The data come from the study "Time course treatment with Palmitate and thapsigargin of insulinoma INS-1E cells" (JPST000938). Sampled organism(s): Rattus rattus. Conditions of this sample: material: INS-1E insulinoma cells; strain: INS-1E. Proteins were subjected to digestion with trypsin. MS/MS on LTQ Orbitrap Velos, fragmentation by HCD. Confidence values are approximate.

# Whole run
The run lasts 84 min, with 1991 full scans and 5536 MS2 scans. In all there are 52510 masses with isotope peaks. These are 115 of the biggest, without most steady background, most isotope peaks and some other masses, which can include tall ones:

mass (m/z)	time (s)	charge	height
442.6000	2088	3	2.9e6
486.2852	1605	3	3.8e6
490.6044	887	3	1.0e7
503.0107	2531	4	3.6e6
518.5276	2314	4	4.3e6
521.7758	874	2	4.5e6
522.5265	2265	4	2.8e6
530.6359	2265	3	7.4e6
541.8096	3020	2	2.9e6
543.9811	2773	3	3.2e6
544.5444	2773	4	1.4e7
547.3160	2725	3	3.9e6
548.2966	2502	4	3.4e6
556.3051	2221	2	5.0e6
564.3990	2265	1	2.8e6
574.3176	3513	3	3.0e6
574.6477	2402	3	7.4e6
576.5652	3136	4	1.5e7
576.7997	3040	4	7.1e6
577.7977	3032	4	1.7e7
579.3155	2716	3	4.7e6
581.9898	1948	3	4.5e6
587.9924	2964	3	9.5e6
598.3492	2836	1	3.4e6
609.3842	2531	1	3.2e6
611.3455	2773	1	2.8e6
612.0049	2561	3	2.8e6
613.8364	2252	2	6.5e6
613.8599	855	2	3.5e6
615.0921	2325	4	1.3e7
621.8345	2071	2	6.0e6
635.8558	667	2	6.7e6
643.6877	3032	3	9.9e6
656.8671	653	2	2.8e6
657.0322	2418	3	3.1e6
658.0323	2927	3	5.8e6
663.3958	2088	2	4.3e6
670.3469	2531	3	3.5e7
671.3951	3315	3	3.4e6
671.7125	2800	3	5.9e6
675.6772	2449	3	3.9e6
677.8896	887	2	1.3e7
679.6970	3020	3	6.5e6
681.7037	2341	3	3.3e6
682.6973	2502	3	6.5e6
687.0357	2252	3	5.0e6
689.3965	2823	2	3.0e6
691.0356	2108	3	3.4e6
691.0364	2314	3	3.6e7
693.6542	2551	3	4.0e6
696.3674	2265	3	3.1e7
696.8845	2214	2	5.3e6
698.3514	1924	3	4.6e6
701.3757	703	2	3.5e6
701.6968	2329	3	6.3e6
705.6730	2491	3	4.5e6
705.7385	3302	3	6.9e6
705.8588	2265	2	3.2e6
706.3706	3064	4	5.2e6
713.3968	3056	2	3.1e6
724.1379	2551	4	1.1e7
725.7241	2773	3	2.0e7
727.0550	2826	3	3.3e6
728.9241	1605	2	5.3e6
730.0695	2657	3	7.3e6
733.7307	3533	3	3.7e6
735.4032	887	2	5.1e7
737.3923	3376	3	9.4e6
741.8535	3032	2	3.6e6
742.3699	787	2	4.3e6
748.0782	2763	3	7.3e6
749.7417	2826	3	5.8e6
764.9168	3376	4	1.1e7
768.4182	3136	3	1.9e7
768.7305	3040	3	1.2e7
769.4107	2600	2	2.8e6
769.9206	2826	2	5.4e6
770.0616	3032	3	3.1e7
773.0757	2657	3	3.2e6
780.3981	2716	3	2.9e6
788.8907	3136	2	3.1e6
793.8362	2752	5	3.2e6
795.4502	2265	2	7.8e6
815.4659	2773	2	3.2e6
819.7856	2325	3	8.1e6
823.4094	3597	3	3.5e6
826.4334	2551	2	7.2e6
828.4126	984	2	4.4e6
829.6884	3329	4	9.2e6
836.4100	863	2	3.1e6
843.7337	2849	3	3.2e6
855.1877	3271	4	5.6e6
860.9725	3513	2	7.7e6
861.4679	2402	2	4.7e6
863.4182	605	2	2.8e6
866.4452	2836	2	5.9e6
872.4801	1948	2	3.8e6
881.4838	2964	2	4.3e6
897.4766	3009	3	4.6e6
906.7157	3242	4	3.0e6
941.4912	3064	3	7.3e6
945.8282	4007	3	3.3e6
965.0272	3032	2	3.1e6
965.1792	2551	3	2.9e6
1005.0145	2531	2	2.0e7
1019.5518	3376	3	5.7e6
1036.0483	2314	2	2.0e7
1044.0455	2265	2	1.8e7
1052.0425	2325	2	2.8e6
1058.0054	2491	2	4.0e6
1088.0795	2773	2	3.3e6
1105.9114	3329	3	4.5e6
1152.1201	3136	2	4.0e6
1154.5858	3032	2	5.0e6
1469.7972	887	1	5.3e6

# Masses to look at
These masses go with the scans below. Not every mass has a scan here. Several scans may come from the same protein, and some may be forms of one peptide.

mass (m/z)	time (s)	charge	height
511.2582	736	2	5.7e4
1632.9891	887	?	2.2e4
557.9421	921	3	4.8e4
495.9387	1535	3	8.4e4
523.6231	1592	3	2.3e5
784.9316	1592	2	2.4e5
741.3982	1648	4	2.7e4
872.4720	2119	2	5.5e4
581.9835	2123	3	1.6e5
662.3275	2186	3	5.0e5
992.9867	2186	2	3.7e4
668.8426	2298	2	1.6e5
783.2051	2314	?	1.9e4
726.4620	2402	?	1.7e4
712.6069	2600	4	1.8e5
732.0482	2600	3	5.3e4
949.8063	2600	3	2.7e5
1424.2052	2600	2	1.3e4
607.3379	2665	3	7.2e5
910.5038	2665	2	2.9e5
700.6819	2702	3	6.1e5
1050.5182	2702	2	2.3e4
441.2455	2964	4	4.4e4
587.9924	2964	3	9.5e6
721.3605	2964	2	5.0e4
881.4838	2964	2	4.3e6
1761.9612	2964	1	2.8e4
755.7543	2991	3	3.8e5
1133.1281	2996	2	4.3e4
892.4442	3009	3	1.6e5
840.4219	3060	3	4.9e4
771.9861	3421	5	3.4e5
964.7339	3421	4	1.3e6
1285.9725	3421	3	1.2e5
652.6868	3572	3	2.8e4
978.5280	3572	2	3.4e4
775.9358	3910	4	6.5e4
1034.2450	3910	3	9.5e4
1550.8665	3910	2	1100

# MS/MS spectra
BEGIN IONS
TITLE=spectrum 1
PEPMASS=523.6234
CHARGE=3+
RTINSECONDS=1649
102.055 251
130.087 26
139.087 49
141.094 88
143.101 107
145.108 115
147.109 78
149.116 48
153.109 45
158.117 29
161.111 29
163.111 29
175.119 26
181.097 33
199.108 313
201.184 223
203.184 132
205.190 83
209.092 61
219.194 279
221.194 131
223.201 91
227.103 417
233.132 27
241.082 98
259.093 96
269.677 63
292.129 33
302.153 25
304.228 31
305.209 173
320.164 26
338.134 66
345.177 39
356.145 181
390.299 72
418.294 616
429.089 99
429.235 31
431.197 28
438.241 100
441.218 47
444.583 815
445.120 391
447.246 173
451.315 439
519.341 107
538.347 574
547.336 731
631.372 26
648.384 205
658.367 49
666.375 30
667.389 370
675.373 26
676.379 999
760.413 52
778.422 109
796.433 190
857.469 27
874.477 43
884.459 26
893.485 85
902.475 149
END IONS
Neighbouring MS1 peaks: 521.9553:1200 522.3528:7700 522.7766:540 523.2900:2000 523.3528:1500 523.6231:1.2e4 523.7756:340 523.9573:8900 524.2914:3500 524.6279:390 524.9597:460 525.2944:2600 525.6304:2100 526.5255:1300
Hits:
- (itraq8)-LEEPEESK(itraq8), very strong
From: Eukaryotic translation initiation factor 3 subunit J (Eif3j, A0JPM9, Rattus norvegicus)
Fragment matches: Imm-E 102.055; internal EP-CO 199.108; internal EP-H2O 209.092; internal EP 227.103; internal EE-H2O 241.082; internal EE 259.093; y2(2+) 269.677; cleaved tag 305.209; internal EEP-H2O 338.134; internal EEP 356.145; a1 390.299; b1 418.294; y5-H2O(2+) 438.241; y5(2+) 447.246; y1 451.315; a2 519.341; y2 538.347; b2 547.336; a3 648.384; b3-H2O 658.367; y3 667.389; b3 676.379; y4-H2O 778.422; y4 796.433; a5 874.477; b5-H2O 884.459; y5 893.485; b5 902.475

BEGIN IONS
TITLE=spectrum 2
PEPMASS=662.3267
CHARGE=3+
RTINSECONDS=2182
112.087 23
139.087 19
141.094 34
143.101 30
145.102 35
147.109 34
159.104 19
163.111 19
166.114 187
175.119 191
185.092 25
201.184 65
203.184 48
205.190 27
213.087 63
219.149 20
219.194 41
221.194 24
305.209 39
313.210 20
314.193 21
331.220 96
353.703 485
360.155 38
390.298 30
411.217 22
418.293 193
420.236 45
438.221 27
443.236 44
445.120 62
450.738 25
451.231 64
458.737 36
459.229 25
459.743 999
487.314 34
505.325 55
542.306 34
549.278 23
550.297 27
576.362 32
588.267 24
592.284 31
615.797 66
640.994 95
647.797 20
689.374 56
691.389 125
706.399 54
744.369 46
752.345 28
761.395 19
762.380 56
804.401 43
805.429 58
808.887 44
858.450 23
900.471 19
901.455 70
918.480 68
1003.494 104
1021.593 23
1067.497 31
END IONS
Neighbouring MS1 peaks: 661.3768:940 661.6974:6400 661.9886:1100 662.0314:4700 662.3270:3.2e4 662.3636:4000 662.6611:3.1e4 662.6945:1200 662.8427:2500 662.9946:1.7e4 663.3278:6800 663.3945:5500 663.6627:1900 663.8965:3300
Hits:
- (itraq8)-LSADNM(ox)DPDFVERR, very strong
From: Sorting nexin-4 (Snx4, A0A8I6AAD8, Rattus norvegicus)
Fragment matches: Imm-R-NH3 112.087; y2(2+) 166.114; y1 175.119; internal DP-CO 185.092; internal DP 213.087; cleaved tag 305.209; y2-H2O 313.210; y2-NH3 314.193; y2 331.220; y5(2+) 353.703; internal PDF 360.155; a1 390.298; y6(2+) 411.217; b1 418.293; y3-NH3 443.236; y7-H2O(2+) 450.738; y7-NH3(2+) 451.231; internal PDFV 459.229; y7(2+) 459.743; b2-H2O 487.314; b2 505.325; y4-NH3 542.306; b3 576.362; internal PDFVE 588.267; y10-CH4SO(2+) 615.797; prec-CH4SO(3+) 640.994; y10(2+) 647.797; y5-NH3 689.374; b4 691.389; y5 706.399; internal PDFVER 744.369; y6-NH3 804.401; b5 805.429; y7-H2O 900.471; y7-NH3 901.455; y7 918.480; b7-CH4SO 1003.494; b7 1067.497

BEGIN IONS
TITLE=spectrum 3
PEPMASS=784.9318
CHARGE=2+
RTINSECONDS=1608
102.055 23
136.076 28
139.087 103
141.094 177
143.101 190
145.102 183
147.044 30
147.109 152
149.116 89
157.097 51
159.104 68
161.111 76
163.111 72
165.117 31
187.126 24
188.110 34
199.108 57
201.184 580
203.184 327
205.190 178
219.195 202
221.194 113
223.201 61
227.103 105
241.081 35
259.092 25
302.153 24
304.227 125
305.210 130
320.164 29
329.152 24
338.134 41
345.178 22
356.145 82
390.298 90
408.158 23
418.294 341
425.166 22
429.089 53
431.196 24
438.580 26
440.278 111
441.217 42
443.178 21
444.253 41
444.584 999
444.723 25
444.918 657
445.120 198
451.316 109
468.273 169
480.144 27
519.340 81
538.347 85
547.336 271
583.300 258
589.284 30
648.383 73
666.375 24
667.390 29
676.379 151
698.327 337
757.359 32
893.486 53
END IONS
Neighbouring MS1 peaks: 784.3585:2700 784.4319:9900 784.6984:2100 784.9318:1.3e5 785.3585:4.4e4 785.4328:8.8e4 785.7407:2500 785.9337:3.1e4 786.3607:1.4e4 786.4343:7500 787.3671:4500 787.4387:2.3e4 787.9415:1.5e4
The same neutral mass as scan 1, in a different charge state. The peaks in common include scan 1's b1, b2, b3, y1, y2, y3 and y5.
Hits:
- (itraq8)-LEEPEESK(itraq8), very strong
From: Eukaryotic translation initiation factor 3 subunit J (Eif3j, A0JPM9, Rattus norvegicus)
Fragment matches: Imm-E 102.055; cleaved tag 305.210; a1 390.298; b1 418.294; y1 451.316; a2 519.340; y2 538.347; b2 547.336; a3 648.383; y3 667.390; b3 676.379; y5 893.486

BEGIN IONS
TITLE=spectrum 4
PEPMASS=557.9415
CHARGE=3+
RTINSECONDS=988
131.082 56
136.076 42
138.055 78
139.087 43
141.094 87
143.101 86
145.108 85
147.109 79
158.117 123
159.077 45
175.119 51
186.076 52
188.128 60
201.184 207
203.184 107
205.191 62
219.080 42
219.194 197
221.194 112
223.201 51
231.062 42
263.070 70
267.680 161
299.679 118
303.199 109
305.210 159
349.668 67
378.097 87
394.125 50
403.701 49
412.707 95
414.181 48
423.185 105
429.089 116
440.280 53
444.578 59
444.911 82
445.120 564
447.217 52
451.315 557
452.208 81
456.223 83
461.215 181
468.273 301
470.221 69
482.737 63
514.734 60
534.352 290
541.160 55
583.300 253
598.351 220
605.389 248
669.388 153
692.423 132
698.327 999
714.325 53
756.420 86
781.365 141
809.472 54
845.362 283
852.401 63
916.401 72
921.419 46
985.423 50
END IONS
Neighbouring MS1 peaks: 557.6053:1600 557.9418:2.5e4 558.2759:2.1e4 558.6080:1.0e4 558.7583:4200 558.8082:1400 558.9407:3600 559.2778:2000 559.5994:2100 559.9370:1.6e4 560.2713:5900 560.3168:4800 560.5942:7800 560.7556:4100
Hits:
- (itraq8)-YDDM(ox)ASAM(ox)K(itraq8), very strong
From: 14-3-3 protein eta (Ywhah, P68511, Rattus norvegicus)
Fragment matches: Imm-Y 136.076; y2-CH4SO(2+) 267.680; y2(2+) 299.679; cleaved tag 305.210; internal DDM(ox) 378.097; a1 440.280; y1 451.315; b1 468.273; y2-CH4SO 534.352; b2 583.300; y2 598.351; y3-CH4SO 605.389; y3 669.388; y4-CH4SO 692.423; b3 698.327; y4 756.420; b4-CH4SO 781.365; b4 845.362; b5-CH4SO 852.401; b5 916.401; b6-H2O 985.423

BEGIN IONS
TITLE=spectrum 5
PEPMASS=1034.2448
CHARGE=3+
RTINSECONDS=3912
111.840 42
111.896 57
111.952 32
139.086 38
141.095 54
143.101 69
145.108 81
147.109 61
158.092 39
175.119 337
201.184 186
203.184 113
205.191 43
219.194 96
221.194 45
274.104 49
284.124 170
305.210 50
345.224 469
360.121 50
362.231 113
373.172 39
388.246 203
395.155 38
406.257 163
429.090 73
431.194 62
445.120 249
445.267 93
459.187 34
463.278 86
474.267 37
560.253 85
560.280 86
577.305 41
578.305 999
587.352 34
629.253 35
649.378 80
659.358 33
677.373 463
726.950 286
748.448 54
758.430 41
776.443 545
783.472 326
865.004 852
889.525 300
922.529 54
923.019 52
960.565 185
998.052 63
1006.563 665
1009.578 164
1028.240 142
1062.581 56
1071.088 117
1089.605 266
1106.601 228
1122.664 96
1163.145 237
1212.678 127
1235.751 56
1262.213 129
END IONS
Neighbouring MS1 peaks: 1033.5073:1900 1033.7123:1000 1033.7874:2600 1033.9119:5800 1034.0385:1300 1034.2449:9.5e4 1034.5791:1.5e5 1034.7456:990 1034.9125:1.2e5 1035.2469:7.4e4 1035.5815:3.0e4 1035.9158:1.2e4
Hits:
- (itraq8)-TGDVVLAEPADFESLLLSRPVLEGLR, very strong
From: Probable ATP-dependent RNA helicase DDX20 (Ddx20, F1MAM8, Rattus norvegicus)
Fragment matches: y1-NH3 158.092; y1 175.119; internal PAD 284.124; cleaved tag 305.210; y3 345.224; b1 406.257; internal PADF 431.194; b2-H2O 445.267; b2 463.278; y4 474.267; b3 578.305; y5 587.352; a4 649.378; b4-H2O 659.358; b4 677.373; y13(2+) 726.950; a5 748.448; b5-H2O 758.430; b5 776.443; y7 783.472; y15(2+) 865.004; b6 889.525; b7 960.565; y18-NH3(2+) 998.052; y18(2+) 1006.563; y9-NH3 1009.578; prec-H2O(3+) 1028.240; y19-NH3(2+) 1062.581; y19(2+) 1071.088; b8 1089.605; y20(2+) 1106.601; y10-NH3 1122.664; y21(2+) 1163.145; y22(2+) 1212.678; y11-NH3 1235.751; y23(2+) 1262.213

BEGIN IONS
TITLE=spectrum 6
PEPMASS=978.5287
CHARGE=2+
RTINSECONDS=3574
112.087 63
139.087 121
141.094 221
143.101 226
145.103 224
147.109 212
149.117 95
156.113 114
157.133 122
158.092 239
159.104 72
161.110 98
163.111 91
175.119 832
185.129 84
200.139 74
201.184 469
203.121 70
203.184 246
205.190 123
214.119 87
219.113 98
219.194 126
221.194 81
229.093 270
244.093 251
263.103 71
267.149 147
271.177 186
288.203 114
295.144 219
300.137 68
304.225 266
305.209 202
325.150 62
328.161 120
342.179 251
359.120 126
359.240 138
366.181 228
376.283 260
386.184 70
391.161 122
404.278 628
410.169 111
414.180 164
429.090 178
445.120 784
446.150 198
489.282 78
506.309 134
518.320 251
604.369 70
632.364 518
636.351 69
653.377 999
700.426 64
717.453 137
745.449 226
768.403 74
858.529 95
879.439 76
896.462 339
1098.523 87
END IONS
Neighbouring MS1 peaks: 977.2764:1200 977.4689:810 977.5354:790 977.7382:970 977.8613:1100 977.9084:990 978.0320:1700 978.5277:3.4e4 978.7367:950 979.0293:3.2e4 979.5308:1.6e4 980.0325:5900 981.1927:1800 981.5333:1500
Hits:
- (itraq8)-VNNLISDQDFFALR, very strong
From: LysM and putative peptidoglycan-binding domain-containing protein 3 (Lysmd3, Q5M836, Rattus norvegicus)
Fragment matches: Imm-R-NH3 112.087; internal AL-CO 157.133; y1-NH3 158.092; y1 175.119; internal AL 185.129; internal FA 219.113; internal NN 229.093; internal DQ 244.093; internal DF 263.103; internal FF-CO 267.149; y2-NH3 271.177; y2 288.203; internal FF 295.144; cleaved tag 305.209; internal NNL 342.179; internal DQD 359.120; y3 359.240; internal FFA 366.181; a1 376.283; internal QDF 391.161; b1 404.278; internal DFF 410.169; internal SDQD 446.150; y4-NH3 489.282; y4 506.309; b2 518.320; a3 604.369; b3 632.364; y5-NH3 636.351; y5 653.377; a4 717.453; b4 745.449; y6 768.403; b5 858.529; y7-NH3 879.439; y7 896.462; y9 1098.523

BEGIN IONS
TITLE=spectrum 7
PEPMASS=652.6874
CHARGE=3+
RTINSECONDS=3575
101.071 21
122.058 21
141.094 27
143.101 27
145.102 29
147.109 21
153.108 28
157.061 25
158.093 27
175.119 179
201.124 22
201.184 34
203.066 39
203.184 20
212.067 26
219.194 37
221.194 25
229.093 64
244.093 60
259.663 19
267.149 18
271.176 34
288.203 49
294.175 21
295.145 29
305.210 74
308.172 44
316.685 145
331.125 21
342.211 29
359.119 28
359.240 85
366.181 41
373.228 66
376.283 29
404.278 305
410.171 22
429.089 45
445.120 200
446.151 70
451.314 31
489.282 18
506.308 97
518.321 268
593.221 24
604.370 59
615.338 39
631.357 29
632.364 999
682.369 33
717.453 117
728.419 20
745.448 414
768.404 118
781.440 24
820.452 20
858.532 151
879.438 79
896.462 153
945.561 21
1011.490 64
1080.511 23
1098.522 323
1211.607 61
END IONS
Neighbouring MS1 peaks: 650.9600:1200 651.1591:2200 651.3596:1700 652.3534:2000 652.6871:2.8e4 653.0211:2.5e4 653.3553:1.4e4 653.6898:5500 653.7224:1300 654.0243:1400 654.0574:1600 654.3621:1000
The same neutral mass as scan 6, at another charge and at about the same time. Recurring here: that scan's b5, y1, y2, y3, y4, y6, y7 and y9.
Hits:
- (itraq8)-VNNLISDQDFFALR, very strong
From: LysM and putative peptidoglycan-binding domain-containing protein 3 (Lysmd3, Q5M836, Rattus norvegicus)
Fragment matches: Imm-Q 101.071; y1-NH3 158.093; y1 175.119; internal IS 201.124; internal SD 203.066; internal NN 229.093; internal DQ 244.093; internal FF-CO 267.149; y2-NH3 271.176; y2 288.203; internal FF 295.145; cleaved tag 305.210; internal SDQ 331.125; y3-NH3 342.211; internal DQD 359.119; y3 359.240; internal FFA 366.181; a1 376.283; b1 404.278; internal DFF 410.171; internal SDQD 446.151; y4-NH3 489.282; y4 506.308; b2 518.321; a3 604.370; b3-NH3 615.338; b3 632.364; a4 717.453; b4-NH3 728.419; b4 745.448; y6 768.404; b5 858.532; y7-NH3 879.438; y7 896.462; b6 945.561; y8 1011.490; y9-H2O 1080.511; y9 1098.522; y10 1211.607

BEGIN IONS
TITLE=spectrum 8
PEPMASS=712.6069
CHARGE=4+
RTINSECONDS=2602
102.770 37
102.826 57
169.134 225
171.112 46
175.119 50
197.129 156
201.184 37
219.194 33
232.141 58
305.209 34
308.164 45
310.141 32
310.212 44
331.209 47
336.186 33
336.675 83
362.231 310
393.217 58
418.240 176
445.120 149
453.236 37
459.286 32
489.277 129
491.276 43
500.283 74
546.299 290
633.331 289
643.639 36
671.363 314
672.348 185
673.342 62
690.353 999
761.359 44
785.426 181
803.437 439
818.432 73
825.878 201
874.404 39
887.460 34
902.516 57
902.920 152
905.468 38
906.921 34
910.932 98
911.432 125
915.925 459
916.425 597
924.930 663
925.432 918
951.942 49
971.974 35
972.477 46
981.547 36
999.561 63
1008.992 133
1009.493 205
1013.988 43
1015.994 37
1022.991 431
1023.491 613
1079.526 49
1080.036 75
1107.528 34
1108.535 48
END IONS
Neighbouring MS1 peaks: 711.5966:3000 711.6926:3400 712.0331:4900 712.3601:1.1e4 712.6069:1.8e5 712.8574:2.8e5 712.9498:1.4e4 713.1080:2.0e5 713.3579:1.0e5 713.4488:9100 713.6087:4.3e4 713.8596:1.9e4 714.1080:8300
Hits:
- (itraq8)-GPPDFSSDEEREPTPVLGSGASVGR, very strong
From: Solute carrier family 25 member 3 (Tmpo, A0A8I6AFR4, Rattus norvegicus)
Fragment matches: internal PV-CO 169.134; internal LG 171.112; y1 175.119; internal PV 197.129; y2 232.141; cleaved tag 305.209; y7-H2O(2+) 308.164; internal PPD 310.141; internal PVL 310.212; y3 331.209; y8-H2O(2+) 336.675; b1 362.231; y9-H2O(2+) 393.217; y4 418.240; b2 459.286; y5 489.277; y11-H2O(2+) 491.276; y11(2+) 500.283; y6 546.299; y7 633.331; b4 671.363; y8-H2O 672.348; y8-H2O iso1 673.342; y8 690.353; b11(2+) 761.359; y9-H2O 785.426; y9 803.437; b5 818.432; b12(2+) 825.878; b13(2+) 874.404; b6-H2O 887.460; b6 905.468; b14-H2O(2+) 915.925; b14-NH3(2+) 916.425; b14(2+) 924.930; b14(2+) iso1 925.432; y19(2+) 971.974; y19(2+) iso1 972.477; y11-H2O 981.547; y11 999.561; b16-H2O(2+) 1013.988; b16(2+) 1022.991; b16(2+) iso1 1023.491; b17(2+) 1079.526; b17(2+) iso1 1080.036; b8 1107.528

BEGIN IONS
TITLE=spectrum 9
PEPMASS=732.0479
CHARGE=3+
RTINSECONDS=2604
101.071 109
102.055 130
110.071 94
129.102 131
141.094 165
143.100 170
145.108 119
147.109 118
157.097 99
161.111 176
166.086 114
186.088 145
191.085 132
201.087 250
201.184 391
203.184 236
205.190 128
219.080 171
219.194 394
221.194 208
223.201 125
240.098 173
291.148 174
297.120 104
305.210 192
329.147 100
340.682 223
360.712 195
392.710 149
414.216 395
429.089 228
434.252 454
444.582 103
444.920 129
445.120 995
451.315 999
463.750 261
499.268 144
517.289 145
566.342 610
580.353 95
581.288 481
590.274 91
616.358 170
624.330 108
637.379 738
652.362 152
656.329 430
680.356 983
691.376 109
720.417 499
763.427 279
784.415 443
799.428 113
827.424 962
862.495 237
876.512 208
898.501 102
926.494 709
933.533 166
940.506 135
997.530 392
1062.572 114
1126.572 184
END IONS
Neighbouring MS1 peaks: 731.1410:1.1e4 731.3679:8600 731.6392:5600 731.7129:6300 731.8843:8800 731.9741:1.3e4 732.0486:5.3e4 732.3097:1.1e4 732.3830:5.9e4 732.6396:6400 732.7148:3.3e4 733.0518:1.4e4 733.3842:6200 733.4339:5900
Hits:
- (itraq8)-EM(ox)VFVAEQGVM(ox)ADK(itraq8), very strong
From: SH3 domain-binding protein 5 (Sh3bp5l, A0A8I6B595, Rattus norvegicus)
Fragment matches: Imm-Q 101.071; Imm-E 102.055; internal GV-CO 129.102; internal GV 157.097; internal QG 186.088; internal M(ox)A-CO 191.085; internal AE 201.087; internal M(ox)A 219.080; cleaved tag 305.210; internal AEQ 329.147; y4-CH4SO(2+) 360.712; y4(2+) 392.710; b1 434.252; y1 451.315; b2-CH4SO 517.289; y2 566.342; b2 581.288; b3-CH4SO 616.358; y3 637.379; a3 652.362; b3 680.356; y4-CH4SO 720.417; b4-CH4SO 763.427; y4 784.415; a4 799.428; b4 827.424; b5-CH4SO 862.495; y6-CH4SO 876.512; a5 898.501; b5 926.494; b6-CH4SO 933.533; y6 940.506; b6 997.530; b7-CH4SO 1062.572; b7 1126.572

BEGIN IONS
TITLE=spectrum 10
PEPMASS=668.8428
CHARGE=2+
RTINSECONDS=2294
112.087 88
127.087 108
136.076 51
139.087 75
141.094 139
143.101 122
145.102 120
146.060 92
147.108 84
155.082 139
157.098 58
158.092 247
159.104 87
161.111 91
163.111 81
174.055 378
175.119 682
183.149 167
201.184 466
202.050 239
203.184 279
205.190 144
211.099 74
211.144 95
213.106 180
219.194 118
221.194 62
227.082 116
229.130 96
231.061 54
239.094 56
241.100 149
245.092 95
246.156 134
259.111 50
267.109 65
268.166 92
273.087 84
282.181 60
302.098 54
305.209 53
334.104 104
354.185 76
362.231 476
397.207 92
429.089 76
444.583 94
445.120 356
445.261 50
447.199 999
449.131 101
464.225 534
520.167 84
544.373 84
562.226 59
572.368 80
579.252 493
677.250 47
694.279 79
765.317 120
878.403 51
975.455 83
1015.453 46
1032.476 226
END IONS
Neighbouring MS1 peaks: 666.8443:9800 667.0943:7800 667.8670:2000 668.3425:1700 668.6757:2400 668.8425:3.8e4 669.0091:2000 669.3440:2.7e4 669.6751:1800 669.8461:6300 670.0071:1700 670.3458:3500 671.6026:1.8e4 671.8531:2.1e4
Hits:
- (itraq8)-GPLADDW(diox)AR, strong
From: Membrane-associated phosphatidylinositol transfer protein 1 (Pitpnm1, Q5U2N3, Rattus norvegicus)
Fragment matches: Imm-R-NH3 112.087; y1-NH3 158.092; y1 175.119; internal PL-CO 183.149; internal PL 211.144; y2-NH3 229.130; internal DD 231.061; y2 246.156; internal PLA 282.181; internal ADD 302.098; cleaved tag 305.209; internal DW(diox) 334.104; b1 362.231; internal PLAD 397.207; y3-NH3 447.199; internal DDW(diox) 449.131; y3 464.225; internal ADDW(diox) 520.167; a3 544.373; y4-NH3 562.226; b3 572.368; y4 579.252; y5-NH3 677.250; y5 694.279; y6 765.317; y7 878.403; y8 975.455

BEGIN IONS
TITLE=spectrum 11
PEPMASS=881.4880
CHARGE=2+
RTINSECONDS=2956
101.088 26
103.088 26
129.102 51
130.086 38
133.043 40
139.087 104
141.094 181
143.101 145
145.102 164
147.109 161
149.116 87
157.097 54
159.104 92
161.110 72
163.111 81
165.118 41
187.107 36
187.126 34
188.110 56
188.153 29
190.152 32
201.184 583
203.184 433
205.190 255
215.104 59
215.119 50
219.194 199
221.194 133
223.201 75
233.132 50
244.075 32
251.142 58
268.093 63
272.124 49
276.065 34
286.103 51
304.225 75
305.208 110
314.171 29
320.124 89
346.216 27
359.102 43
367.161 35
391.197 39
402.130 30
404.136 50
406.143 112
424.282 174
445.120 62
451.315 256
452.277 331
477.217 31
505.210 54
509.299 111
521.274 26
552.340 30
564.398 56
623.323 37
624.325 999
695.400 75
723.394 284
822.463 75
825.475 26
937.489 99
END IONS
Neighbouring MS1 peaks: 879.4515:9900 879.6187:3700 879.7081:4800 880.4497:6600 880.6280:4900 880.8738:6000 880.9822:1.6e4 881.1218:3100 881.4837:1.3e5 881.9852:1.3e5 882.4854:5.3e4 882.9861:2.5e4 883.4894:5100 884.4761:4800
Hits:
- (itraq8)-FGDVVDC(cam)TLK(itraq8), very strong
From: Heterogeneous nuclear ribonucleoprotein D0 (Hnrnpd, Q9JJ54, Rattus norvegicus)
Fragment matches: Imm-C(cam) 133.043; internal GDV 272.124; cleaved tag 305.208; internal DVV 314.171; a1 424.282; y1 451.315; b1 452.277; b2 509.299; y2 564.398; b3 624.325; a4 695.400; b4 723.394; b5 822.463; y4 825.475; b6 937.489

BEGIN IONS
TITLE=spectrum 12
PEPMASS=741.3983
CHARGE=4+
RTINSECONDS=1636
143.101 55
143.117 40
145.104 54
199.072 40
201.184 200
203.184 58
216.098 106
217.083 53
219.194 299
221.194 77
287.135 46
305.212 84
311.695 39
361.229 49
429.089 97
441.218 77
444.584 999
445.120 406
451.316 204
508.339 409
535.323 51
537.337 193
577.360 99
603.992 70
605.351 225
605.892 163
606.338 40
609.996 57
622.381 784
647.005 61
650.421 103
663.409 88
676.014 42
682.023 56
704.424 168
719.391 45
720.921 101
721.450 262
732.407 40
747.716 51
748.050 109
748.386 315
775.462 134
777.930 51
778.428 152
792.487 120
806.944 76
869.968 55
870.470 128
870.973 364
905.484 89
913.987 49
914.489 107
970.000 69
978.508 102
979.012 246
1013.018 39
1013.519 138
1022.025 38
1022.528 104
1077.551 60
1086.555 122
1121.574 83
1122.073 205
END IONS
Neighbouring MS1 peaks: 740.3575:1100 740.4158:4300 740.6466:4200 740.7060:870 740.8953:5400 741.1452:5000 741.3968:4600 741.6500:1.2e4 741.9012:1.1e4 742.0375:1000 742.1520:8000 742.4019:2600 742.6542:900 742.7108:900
Hits: no confident match

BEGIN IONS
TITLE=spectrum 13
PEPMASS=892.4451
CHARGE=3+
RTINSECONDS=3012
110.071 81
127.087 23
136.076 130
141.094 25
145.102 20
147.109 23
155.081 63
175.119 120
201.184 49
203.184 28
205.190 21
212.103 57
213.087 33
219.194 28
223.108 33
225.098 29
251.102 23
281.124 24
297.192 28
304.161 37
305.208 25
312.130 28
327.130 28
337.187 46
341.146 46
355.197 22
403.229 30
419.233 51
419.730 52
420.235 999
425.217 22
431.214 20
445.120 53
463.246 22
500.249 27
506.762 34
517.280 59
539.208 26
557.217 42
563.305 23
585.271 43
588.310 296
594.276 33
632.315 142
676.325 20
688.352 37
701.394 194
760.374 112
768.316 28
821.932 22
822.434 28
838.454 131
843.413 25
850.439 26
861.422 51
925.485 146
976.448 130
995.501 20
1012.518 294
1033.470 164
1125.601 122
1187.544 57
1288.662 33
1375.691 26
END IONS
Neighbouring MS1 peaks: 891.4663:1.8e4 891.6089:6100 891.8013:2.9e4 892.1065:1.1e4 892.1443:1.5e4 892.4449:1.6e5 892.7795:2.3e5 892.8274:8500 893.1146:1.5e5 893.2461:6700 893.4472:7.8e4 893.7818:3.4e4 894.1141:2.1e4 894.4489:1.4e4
Hits:
- (itraq8)-DPDQTDGPGLSYLSSHIANVER, very strong
From: Gelsolin (Gsn, Q68FP1, Rattus norvegicus)
Fragment matches: Imm-H 110.071; internal GP-CO 127.087; Imm-Y 136.076; internal GP 155.081; y1 175.119; internal GPG 212.103; internal PD 213.087; internal SY-CO 223.108; internal SH 225.098; internal SY 251.102; y2 304.161; cleaved tag 305.208; internal SSH 312.130; internal DGPG 327.130; internal PDQ 341.146; internal PGLS 355.197; y3 403.229; y7(2+) 419.730; b1 420.235; internal LSSH 425.217; y8(2+) 463.246; y4-NH3 500.249; y9(2+) 506.762; internal PDQTD 557.217; y10(2+) 563.305; y5 588.310; b3 632.315; y12(2+) 688.352; y6 701.394; b4 760.374; y15(2+) 821.932; y15(2+) iso1 822.434; y7 838.454; b5-H2O 843.413; y16(2+) 850.439; b5 861.422; y8 925.485; b6 976.448; y9-NH3 995.501; y9 1012.518; b7 1033.470; y10 1125.601; b9 1187.544; y11 1288.662; y12 1375.691

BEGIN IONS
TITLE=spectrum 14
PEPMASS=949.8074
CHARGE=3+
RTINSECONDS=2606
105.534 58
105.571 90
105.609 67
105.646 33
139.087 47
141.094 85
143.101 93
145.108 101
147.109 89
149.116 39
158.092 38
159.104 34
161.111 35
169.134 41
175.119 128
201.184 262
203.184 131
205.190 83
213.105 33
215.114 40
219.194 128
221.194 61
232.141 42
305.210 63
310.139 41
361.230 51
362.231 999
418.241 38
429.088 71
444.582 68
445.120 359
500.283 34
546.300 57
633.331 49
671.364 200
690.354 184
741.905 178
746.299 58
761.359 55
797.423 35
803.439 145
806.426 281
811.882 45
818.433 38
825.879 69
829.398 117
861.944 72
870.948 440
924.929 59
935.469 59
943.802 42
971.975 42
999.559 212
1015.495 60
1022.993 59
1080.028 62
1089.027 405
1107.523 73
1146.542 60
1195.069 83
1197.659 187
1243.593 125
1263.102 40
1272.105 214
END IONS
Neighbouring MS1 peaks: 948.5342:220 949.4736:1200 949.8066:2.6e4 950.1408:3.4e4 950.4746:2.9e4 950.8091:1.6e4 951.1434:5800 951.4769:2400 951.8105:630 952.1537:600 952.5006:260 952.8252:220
The same neutral mass as scan 8, at another charge and at about the same time. Recurring here: scan 8's y4, y6, y7, y8, y9, y11, y11(2+) and y19(2+).
Hits:
- (itraq8)-GPPDFSSDEEREPTPVLGSGASVGR, very strong
From: Solute carrier family 25 member 3 (Tmpo, A0A8I6AFR4, Rattus norvegicus)
Fragment matches: y1-NH3 158.092; y1 175.119; y2-NH3 215.114; y2 232.141; cleaved tag 305.210; internal PPD 310.139; b1 362.231; y4 418.241; y11(2+) 500.283; y6 546.300; y7 633.331; b4 671.364; y8 690.354; y15(2+) 741.905; b11(2+) 761.359; y16-H2O(2+) 797.423; y9 803.439; y16(2+) 806.426; b5 818.433; b12(2+) 825.879; y24(3+) 829.398; y17-H2O(2+) 861.944; y17(2+) 870.948; b14(2+) 924.929; prec-H2O(3+) 943.802; y19(2+) 971.975; y11 999.559; y20(2+) 1015.495; b16(2+) 1022.993; y21-H2O(2+) 1080.028; y21(2+) 1089.027; b8 1107.523; y22(2+) 1146.542; y23(2+) 1195.069; y13 1197.659; y24(2+) 1243.593

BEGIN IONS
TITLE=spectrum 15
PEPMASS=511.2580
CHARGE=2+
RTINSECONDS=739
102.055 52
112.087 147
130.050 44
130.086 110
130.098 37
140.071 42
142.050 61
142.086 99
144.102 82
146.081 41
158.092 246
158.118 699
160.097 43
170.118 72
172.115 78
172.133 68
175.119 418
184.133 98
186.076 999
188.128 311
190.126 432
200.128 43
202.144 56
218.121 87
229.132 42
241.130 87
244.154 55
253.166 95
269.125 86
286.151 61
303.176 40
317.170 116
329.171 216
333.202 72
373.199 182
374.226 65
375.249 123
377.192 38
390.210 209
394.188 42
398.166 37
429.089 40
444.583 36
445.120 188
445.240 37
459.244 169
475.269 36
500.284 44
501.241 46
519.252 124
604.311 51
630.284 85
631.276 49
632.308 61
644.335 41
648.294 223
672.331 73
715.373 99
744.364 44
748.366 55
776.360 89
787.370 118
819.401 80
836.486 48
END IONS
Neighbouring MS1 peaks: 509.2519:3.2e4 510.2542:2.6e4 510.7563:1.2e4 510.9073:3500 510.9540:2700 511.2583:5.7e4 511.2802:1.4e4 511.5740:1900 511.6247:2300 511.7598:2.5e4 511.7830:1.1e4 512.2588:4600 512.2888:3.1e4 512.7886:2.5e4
Hits: not identified

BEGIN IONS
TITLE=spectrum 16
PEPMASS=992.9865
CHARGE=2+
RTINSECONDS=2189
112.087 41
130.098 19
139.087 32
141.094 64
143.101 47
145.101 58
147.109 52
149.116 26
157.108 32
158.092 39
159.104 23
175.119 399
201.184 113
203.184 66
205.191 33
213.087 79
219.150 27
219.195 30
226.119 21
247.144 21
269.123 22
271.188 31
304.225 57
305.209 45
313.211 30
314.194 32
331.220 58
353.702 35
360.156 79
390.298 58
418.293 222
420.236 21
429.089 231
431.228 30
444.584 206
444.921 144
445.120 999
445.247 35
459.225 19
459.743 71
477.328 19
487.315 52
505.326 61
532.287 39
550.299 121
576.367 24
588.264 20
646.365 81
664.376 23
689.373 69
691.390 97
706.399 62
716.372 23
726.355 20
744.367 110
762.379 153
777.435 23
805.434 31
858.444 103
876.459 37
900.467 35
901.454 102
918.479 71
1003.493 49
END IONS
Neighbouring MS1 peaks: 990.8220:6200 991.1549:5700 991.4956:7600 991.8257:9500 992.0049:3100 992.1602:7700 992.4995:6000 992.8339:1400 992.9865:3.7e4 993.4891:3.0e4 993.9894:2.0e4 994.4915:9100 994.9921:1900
Same neutral mass as scan 2, at another charge and at about the same time. The peaks in common include that scan's b3, b4, b5, y1, y2, y5, y7 and y7(2+).
Hits:
- (itraq8)-LSADNM(ox)DPDFVERR, very strong
From: Sorting nexin-4 (Snx4, A0A8I6AAD8, Rattus norvegicus)
Fragment matches: Imm-R-NH3 112.087; y1-H2O 157.108; y1-NH3 158.092; y1 175.119; cleaved tag 305.209; y2-H2O 313.211; y2-NH3 314.194; y2 331.220; internal PDF 360.156; a1 390.298; b1 418.293; internal PDFV 459.225; y7(2+) 459.743; b2-H2O 487.315; b2 505.326; internal FVER 532.287; b3 576.367; internal PDFVE 588.264; y5-NH3 689.373; b4 691.390; y5 706.399; internal PDFVER 744.367; a5 777.435; b5 805.434; y7-H2O 900.467; y7-NH3 901.454; y7 918.479; b7-CH4SO 1003.493

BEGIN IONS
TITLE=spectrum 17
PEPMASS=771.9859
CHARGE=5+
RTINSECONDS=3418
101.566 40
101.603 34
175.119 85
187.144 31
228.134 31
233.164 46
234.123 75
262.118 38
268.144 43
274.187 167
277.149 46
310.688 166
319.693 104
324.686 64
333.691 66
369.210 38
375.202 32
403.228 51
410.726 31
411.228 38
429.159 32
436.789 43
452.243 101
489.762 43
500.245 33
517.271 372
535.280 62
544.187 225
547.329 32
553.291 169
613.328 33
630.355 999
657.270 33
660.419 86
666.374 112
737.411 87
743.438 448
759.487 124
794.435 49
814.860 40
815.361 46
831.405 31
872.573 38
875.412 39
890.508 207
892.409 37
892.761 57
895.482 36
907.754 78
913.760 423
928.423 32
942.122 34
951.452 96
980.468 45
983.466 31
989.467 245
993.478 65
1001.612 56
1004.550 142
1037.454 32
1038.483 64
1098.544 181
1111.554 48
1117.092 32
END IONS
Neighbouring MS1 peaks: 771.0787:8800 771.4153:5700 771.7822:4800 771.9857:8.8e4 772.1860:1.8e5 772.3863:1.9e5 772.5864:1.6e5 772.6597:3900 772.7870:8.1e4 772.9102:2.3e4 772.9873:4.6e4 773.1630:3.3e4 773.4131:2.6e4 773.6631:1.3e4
Hits:
- (itraq8)-M(ox)TIAGTTDSPTDVTHHPIPSEDDINFILNEVR, very strong
From: Glycerol-3-phosphate dehydrogenase, mitochondrial (Gpd2, P35571, Rattus norvegicus)
Fragment matches: y1 175.119; internal IN 228.134; internal NF-CO 234.123; internal NF 262.118; y2 274.187; internal INF 375.202; y3 403.228; internal PSED 429.159; b1 452.243; y4-NH3 500.245; y4 517.271; b2-H2O 535.280; internal PSEDD 544.187; b2 553.291; y5-NH3 613.328; y5 630.355; internal PSEDDI 657.270; b3 666.374; b4 737.411; y6 743.438; b5 794.435; b22(3+) 875.412; y7 890.508; b6 895.482; b23(3+) 913.760; b24(3+) 951.452; b25(3+) 989.467; b16(2+) 993.478; y8 1004.550; b26(3+) 1038.483; b18(2+) 1098.544; b8 1111.554

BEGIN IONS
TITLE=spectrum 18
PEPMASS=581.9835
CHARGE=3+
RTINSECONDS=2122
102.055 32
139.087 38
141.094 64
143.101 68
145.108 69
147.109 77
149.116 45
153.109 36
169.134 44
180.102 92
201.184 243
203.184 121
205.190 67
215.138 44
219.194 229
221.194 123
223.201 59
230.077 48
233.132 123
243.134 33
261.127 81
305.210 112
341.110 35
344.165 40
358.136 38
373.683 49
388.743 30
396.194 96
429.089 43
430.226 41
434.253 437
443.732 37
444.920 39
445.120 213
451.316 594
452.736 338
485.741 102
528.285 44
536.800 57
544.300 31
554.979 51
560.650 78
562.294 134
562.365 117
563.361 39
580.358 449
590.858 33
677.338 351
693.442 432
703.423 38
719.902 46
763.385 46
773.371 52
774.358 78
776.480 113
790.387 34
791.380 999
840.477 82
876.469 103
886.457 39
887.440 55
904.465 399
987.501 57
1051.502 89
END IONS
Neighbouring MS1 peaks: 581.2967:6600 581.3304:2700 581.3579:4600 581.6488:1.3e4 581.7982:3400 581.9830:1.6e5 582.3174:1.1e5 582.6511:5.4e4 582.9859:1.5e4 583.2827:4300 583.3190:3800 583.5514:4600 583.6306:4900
Hits:
- (itraq8)-EQDNLM(ox)LEK(itraq8), very strong
From: Zinc finger, SWIM-type containing 8 (Zswim8, A0A8I6B124, Rattus norvegicus)
Fragment matches: Imm-E 102.055; internal LE-CO 215.138; internal DN 230.077; internal LM(ox)-CO 233.132; internal LE 243.134; internal LM(ox) 261.127; cleaved tag 305.210; internal QDN 358.136; b1 434.253; y1 451.316; b2-H2O 544.300; prec-CH4SO(3+) 560.650; y2 580.358; b3 677.338; y3 693.442; a4 763.385; b4-H2O 773.371; b4-NH3 774.358; y4-CH4SO 776.480; b4 791.380; y4 840.477; a5 876.469; b5-H2O 886.457; b5-NH3 887.440; b5 904.465; b6-CH4SO 987.501; b6 1051.502

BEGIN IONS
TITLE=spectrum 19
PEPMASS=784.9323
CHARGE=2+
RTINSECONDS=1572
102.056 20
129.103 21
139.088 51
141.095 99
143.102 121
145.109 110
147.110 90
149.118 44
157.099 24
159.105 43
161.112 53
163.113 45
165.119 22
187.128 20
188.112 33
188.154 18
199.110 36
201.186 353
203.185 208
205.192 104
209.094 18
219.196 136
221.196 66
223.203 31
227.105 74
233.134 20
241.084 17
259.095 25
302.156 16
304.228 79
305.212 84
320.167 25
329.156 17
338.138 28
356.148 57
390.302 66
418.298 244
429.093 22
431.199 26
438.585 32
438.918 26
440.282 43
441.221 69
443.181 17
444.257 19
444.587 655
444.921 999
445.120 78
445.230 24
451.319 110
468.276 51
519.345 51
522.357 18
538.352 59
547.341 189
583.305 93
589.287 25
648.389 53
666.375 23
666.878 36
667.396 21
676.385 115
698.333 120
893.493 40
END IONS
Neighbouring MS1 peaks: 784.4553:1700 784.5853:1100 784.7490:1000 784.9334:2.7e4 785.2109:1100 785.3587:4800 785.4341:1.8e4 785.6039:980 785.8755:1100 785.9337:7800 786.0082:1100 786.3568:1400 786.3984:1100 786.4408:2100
The same precursor as scan 3. The peaks in common include scan 3's b1, b2, b3, y1, y2, y3 and y5.
Hits:
- (itraq8)-LEEPEESK(itraq8), very strong
From: Eukaryotic translation initiation factor 3 subunit J (Eif3j, A0JPM9, Rattus norvegicus)
Fragment matches: Imm-E 102.056; cleaved tag 305.212; a1 390.302; b1 418.298; y1 451.319; a2 519.345; y2 538.352; b2 547.341; a3 648.389; y3 667.396; b3 676.385; y5 893.493

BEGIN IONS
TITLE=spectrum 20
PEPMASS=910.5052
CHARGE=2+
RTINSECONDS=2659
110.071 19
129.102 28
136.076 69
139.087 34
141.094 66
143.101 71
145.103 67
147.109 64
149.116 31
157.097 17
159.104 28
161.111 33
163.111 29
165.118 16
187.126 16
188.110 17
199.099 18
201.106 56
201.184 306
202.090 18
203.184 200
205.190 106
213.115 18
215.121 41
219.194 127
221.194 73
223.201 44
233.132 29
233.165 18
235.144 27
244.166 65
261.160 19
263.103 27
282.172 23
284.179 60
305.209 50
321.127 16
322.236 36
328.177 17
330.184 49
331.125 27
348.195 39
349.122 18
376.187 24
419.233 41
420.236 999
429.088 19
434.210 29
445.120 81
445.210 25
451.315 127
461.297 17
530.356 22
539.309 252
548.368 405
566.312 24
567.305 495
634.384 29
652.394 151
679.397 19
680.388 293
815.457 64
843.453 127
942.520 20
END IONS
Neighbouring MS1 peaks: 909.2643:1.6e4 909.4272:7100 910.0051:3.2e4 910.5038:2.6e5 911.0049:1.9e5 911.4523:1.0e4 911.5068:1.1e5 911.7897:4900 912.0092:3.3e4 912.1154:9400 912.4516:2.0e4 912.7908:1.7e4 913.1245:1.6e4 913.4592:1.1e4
Hits:
- (itraq8)-DFIYVSQDPK(itraq8), very strong
From: Trifunctional enzyme subunit beta, mitochondrial (Hadhb, Q60587, Rattus norvegicus)
Fragment matches: Imm-Y 136.076; internal FI-CO 233.165; internal FI 261.160; cleaved tag 305.209; internal SQD 331.125; b1 420.236; y1 451.315; y2-H2O 530.356; a2 539.309; y2 548.368; b2 567.305; a3 652.394; b3 680.388; a4 815.457; b4 843.453; b5 942.520

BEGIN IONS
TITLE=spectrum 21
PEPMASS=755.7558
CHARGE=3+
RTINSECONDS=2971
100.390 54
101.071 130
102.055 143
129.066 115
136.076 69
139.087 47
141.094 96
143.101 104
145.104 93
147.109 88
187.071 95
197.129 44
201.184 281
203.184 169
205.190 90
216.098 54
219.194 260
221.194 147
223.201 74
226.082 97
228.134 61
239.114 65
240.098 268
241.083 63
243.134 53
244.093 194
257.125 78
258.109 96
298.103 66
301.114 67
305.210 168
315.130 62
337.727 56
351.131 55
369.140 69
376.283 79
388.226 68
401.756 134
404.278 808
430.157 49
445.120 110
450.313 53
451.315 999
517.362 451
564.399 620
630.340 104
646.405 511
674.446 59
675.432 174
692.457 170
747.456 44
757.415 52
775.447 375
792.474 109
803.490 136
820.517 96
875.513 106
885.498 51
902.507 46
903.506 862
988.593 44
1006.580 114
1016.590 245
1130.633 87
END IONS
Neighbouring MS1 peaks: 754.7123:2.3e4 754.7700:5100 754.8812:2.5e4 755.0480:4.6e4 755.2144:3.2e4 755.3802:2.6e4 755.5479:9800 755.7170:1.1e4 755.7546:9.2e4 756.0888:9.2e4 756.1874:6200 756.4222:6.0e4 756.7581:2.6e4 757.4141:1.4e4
Hits:
- (itraq8)-VLEEQINEGEQQLK(itraq8), very strong
From: Sorting nexin-4 (Snx4, A0A8I6AAD8, Rattus norvegicus)
Fragment matches: Imm-Q 101.071; Imm-E 102.055; internal EG 187.071; internal NE-CO 216.098; internal NE-H2O 226.082; internal IN 228.134; internal EQ-H2O 240.098; internal LE 243.134; internal NE 244.093; internal QQ 257.125; internal EQ 258.109; internal NEG 301.114; cleaved tag 305.210; internal GEQ 315.130; a1 376.283; b1 404.278; internal NEGE 430.157; y1 451.315; b2 517.362; y2 564.399; b3 646.405; y3-H2O 674.446; y3-NH3 675.432; y3 692.457; a4 747.456; b4 775.447; y4-NH3 803.490; y4 820.517; a5 875.513; b5-H2O 885.498; b5 903.506; a6 988.593; y6 1006.580; b6 1016.590; b7 1130.633

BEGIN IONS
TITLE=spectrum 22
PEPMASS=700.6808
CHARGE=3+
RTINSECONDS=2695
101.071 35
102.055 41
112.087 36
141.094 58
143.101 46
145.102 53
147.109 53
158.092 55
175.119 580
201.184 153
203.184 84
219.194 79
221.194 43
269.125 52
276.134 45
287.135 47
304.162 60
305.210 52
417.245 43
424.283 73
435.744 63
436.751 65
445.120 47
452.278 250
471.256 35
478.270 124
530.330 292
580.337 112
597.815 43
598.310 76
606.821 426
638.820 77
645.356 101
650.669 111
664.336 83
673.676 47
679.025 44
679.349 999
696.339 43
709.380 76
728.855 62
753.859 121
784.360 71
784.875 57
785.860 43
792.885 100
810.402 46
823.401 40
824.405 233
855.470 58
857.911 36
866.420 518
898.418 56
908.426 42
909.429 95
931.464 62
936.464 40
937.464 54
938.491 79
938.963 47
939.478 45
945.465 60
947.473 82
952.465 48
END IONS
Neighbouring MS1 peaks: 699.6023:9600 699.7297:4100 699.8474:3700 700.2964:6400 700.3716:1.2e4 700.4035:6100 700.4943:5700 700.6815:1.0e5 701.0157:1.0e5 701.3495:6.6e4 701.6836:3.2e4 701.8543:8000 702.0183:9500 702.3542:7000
Hits:
- (itraq8)-FQEDQEM(ox)ARDLIER, very strong
From: Transcription factor 25 (Tcf25, D3ZC46, Rattus norvegicus)
Fragment matches: Imm-Q 101.071; Imm-E 102.055; Imm-R-NH3 112.087; y1-NH3 158.092; y1 175.119; y2-NH3 287.135; y2 304.162; cleaved tag 305.210; y3 417.245; a1 424.283; y7(2+) 436.751; b1 452.278; y4 530.330; b2 580.337; y10-CH4SO(2+) 606.821; y10(2+) 638.820; y5 645.356; y11-CH4SO(2+) 664.336; prec-CH4SO(3+) 679.349; y11(2+) 696.339; b3 709.380; b10(2+) 785.860; b4 824.405; y7-NH3 855.470; b5 952.465

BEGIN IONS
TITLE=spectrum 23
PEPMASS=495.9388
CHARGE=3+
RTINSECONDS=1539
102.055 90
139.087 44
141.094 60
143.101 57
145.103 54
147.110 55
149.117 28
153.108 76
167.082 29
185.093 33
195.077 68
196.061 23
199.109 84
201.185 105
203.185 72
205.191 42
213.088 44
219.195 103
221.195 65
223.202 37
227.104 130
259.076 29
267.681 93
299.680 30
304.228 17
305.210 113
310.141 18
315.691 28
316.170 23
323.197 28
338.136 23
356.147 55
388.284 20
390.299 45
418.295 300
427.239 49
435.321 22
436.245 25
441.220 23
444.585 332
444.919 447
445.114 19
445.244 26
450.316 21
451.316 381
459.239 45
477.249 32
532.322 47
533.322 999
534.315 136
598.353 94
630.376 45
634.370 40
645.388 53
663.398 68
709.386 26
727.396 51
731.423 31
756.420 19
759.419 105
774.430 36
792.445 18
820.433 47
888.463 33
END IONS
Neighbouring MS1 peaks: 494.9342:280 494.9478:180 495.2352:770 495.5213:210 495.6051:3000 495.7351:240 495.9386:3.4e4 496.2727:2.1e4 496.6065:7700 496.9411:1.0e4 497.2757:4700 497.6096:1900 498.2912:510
Hits:
- (itraq8)-LDPEEM(ox)K(itraq8), very strong
From: RCG54790, isoform CRA_c (Tomm5, A6IJ86, Rattus norvegicus)
Fragment matches: Imm-E 102.055; y2-CH4SO(2+) 267.681; y2(2+) 299.680; cleaved tag 305.210; internal PEE-H2O 338.136; internal PEE 356.147; a1 390.299; b1 418.295; y5-CH4SO(2+) 445.244; y1 451.316; y5(2+) 477.249; b2 533.322; y2 598.353; b3 630.376; y3-CH4SO 663.398; y3-H2O 709.386; y3 727.396; a4 731.423; b4 759.419; y4-CH4SO 792.445; b5 888.463

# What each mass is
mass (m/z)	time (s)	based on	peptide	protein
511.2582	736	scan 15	not assigned	-
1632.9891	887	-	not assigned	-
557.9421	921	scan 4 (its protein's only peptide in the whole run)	(itraq8)-YDDM(ox)ASAM(ox)K(itraq8)	Ywhah (rests on one peptide)
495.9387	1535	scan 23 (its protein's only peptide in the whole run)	(itraq8)-LDPEEM(ox)K(itraq8)	Tomm5 (rests on one peptide)
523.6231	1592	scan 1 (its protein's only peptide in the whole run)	(itraq8)-LEEPEESK(itraq8)	Eif3j (rests on one peptide)
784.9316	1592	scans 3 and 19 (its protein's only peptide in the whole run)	(itraq8)-LEEPEESK(itraq8)	Eif3j (rests on one peptide)
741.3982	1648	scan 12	not assigned	-
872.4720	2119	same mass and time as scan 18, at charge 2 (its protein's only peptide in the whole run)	(itraq8)-EQDNLM(ox)LEK(itraq8)	Zswim8 (rests on one peptide)
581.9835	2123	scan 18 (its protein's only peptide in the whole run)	(itraq8)-EQDNLM(ox)LEK(itraq8)	Zswim8 (rests on one peptide)
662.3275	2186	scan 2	(itraq8)-LSADNM(ox)DPDFVERR	Snx4
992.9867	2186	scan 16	(itraq8)-LSADNM(ox)DPDFVERR	Snx4
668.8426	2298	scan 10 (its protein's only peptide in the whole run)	(itraq8)-GPLADDW(diox)AR	Pitpnm1 (rests on one peptide)
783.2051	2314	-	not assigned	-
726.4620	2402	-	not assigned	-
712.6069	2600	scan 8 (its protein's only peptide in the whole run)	(itraq8)-GPPDFSSDEEREPTPVLGSGASVGR	Tmpo (rests on one peptide)
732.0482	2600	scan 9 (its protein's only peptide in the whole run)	(itraq8)-EM(ox)VFVAEQGVM(ox)ADK(itraq8)	Sh3bp5l (rests on one peptide)
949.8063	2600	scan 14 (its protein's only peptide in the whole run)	(itraq8)-GPPDFSSDEEREPTPVLGSGASVGR	Tmpo (rests on one peptide)
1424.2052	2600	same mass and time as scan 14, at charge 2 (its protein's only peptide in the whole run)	(itraq8)-GPPDFSSDEEREPTPVLGSGASVGR	Tmpo (rests on one peptide)
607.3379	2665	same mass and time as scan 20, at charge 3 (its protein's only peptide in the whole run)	(itraq8)-DFIYVSQDPK(itraq8)	Hadhb (rests on one peptide)
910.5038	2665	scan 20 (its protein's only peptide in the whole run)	(itraq8)-DFIYVSQDPK(itraq8)	Hadhb (rests on one peptide)
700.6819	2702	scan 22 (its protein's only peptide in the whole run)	(itraq8)-FQEDQEM(ox)ARDLIER	Tcf25 (rests on one peptide)
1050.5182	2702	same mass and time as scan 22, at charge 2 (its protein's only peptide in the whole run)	(itraq8)-FQEDQEM(ox)ARDLIER	Tcf25 (rests on one peptide)
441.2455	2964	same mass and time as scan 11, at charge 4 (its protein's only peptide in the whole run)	(itraq8)-FGDVVDC(cam)TLK(itraq8)	Hnrnpd (rests on one peptide)
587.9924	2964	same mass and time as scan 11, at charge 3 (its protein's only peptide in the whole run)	(itraq8)-FGDVVDC(cam)TLK(itraq8)	Hnrnpd (rests on one peptide)
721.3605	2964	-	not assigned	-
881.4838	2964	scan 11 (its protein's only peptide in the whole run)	(itraq8)-FGDVVDC(cam)TLK(itraq8)	Hnrnpd (rests on one peptide)
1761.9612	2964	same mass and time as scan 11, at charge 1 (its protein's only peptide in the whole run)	(itraq8)-FGDVVDC(cam)TLK(itraq8)	Hnrnpd (rests on one peptide)
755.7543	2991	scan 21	(itraq8)-VLEEQINEGEQQLK(itraq8)	Snx4
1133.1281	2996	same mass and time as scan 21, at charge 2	(itraq8)-VLEEQINEGEQQLK(itraq8)	Snx4
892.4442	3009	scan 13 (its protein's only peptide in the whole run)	(itraq8)-DPDQTDGPGLSYLSSHIANVER	Gsn (rests on one peptide)
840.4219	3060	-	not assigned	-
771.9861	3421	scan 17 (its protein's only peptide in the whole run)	(itraq8)-M(ox)TIAGTTDSPTDVTHHPIPSEDDINFILNEVR	Gpd2 (rests on one peptide)
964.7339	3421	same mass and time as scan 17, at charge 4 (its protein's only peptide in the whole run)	(itraq8)-M(ox)TIAGTTDSPTDVTHHPIPSEDDINFILNEVR	Gpd2 (rests on one peptide)
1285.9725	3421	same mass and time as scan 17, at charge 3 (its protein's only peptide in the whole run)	(itraq8)-M(ox)TIAGTTDSPTDVTHHPIPSEDDINFILNEVR	Gpd2 (rests on one peptide)
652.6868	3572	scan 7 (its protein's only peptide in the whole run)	(itraq8)-VNNLISDQDFFALR	Lysmd3 (rests on one peptide)
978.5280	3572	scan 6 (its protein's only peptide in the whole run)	(itraq8)-VNNLISDQDFFALR	Lysmd3 (rests on one peptide)
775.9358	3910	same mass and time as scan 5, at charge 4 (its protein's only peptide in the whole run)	(itraq8)-TGDVVLAEPADFESLLLSRPVLEGLR	Ddx20 (rests on one peptide)
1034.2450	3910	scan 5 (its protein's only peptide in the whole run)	(itraq8)-TGDVVLAEPADFESLLLSRPVLEGLR	Ddx20 (rests on one peptide)
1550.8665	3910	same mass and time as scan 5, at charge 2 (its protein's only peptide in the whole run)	(itraq8)-TGDVVLAEPADFESLLLSRPVLEGLR	Ddx20 (rests on one peptide)

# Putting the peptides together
- Scans 2, 16 and 21: 2 peptides of Sorting nexin-4 (Snx4, A0A8I6AAD8, Rattus norvegicus). These scans cover residues 141-154 and 377-390 of its 461 residues.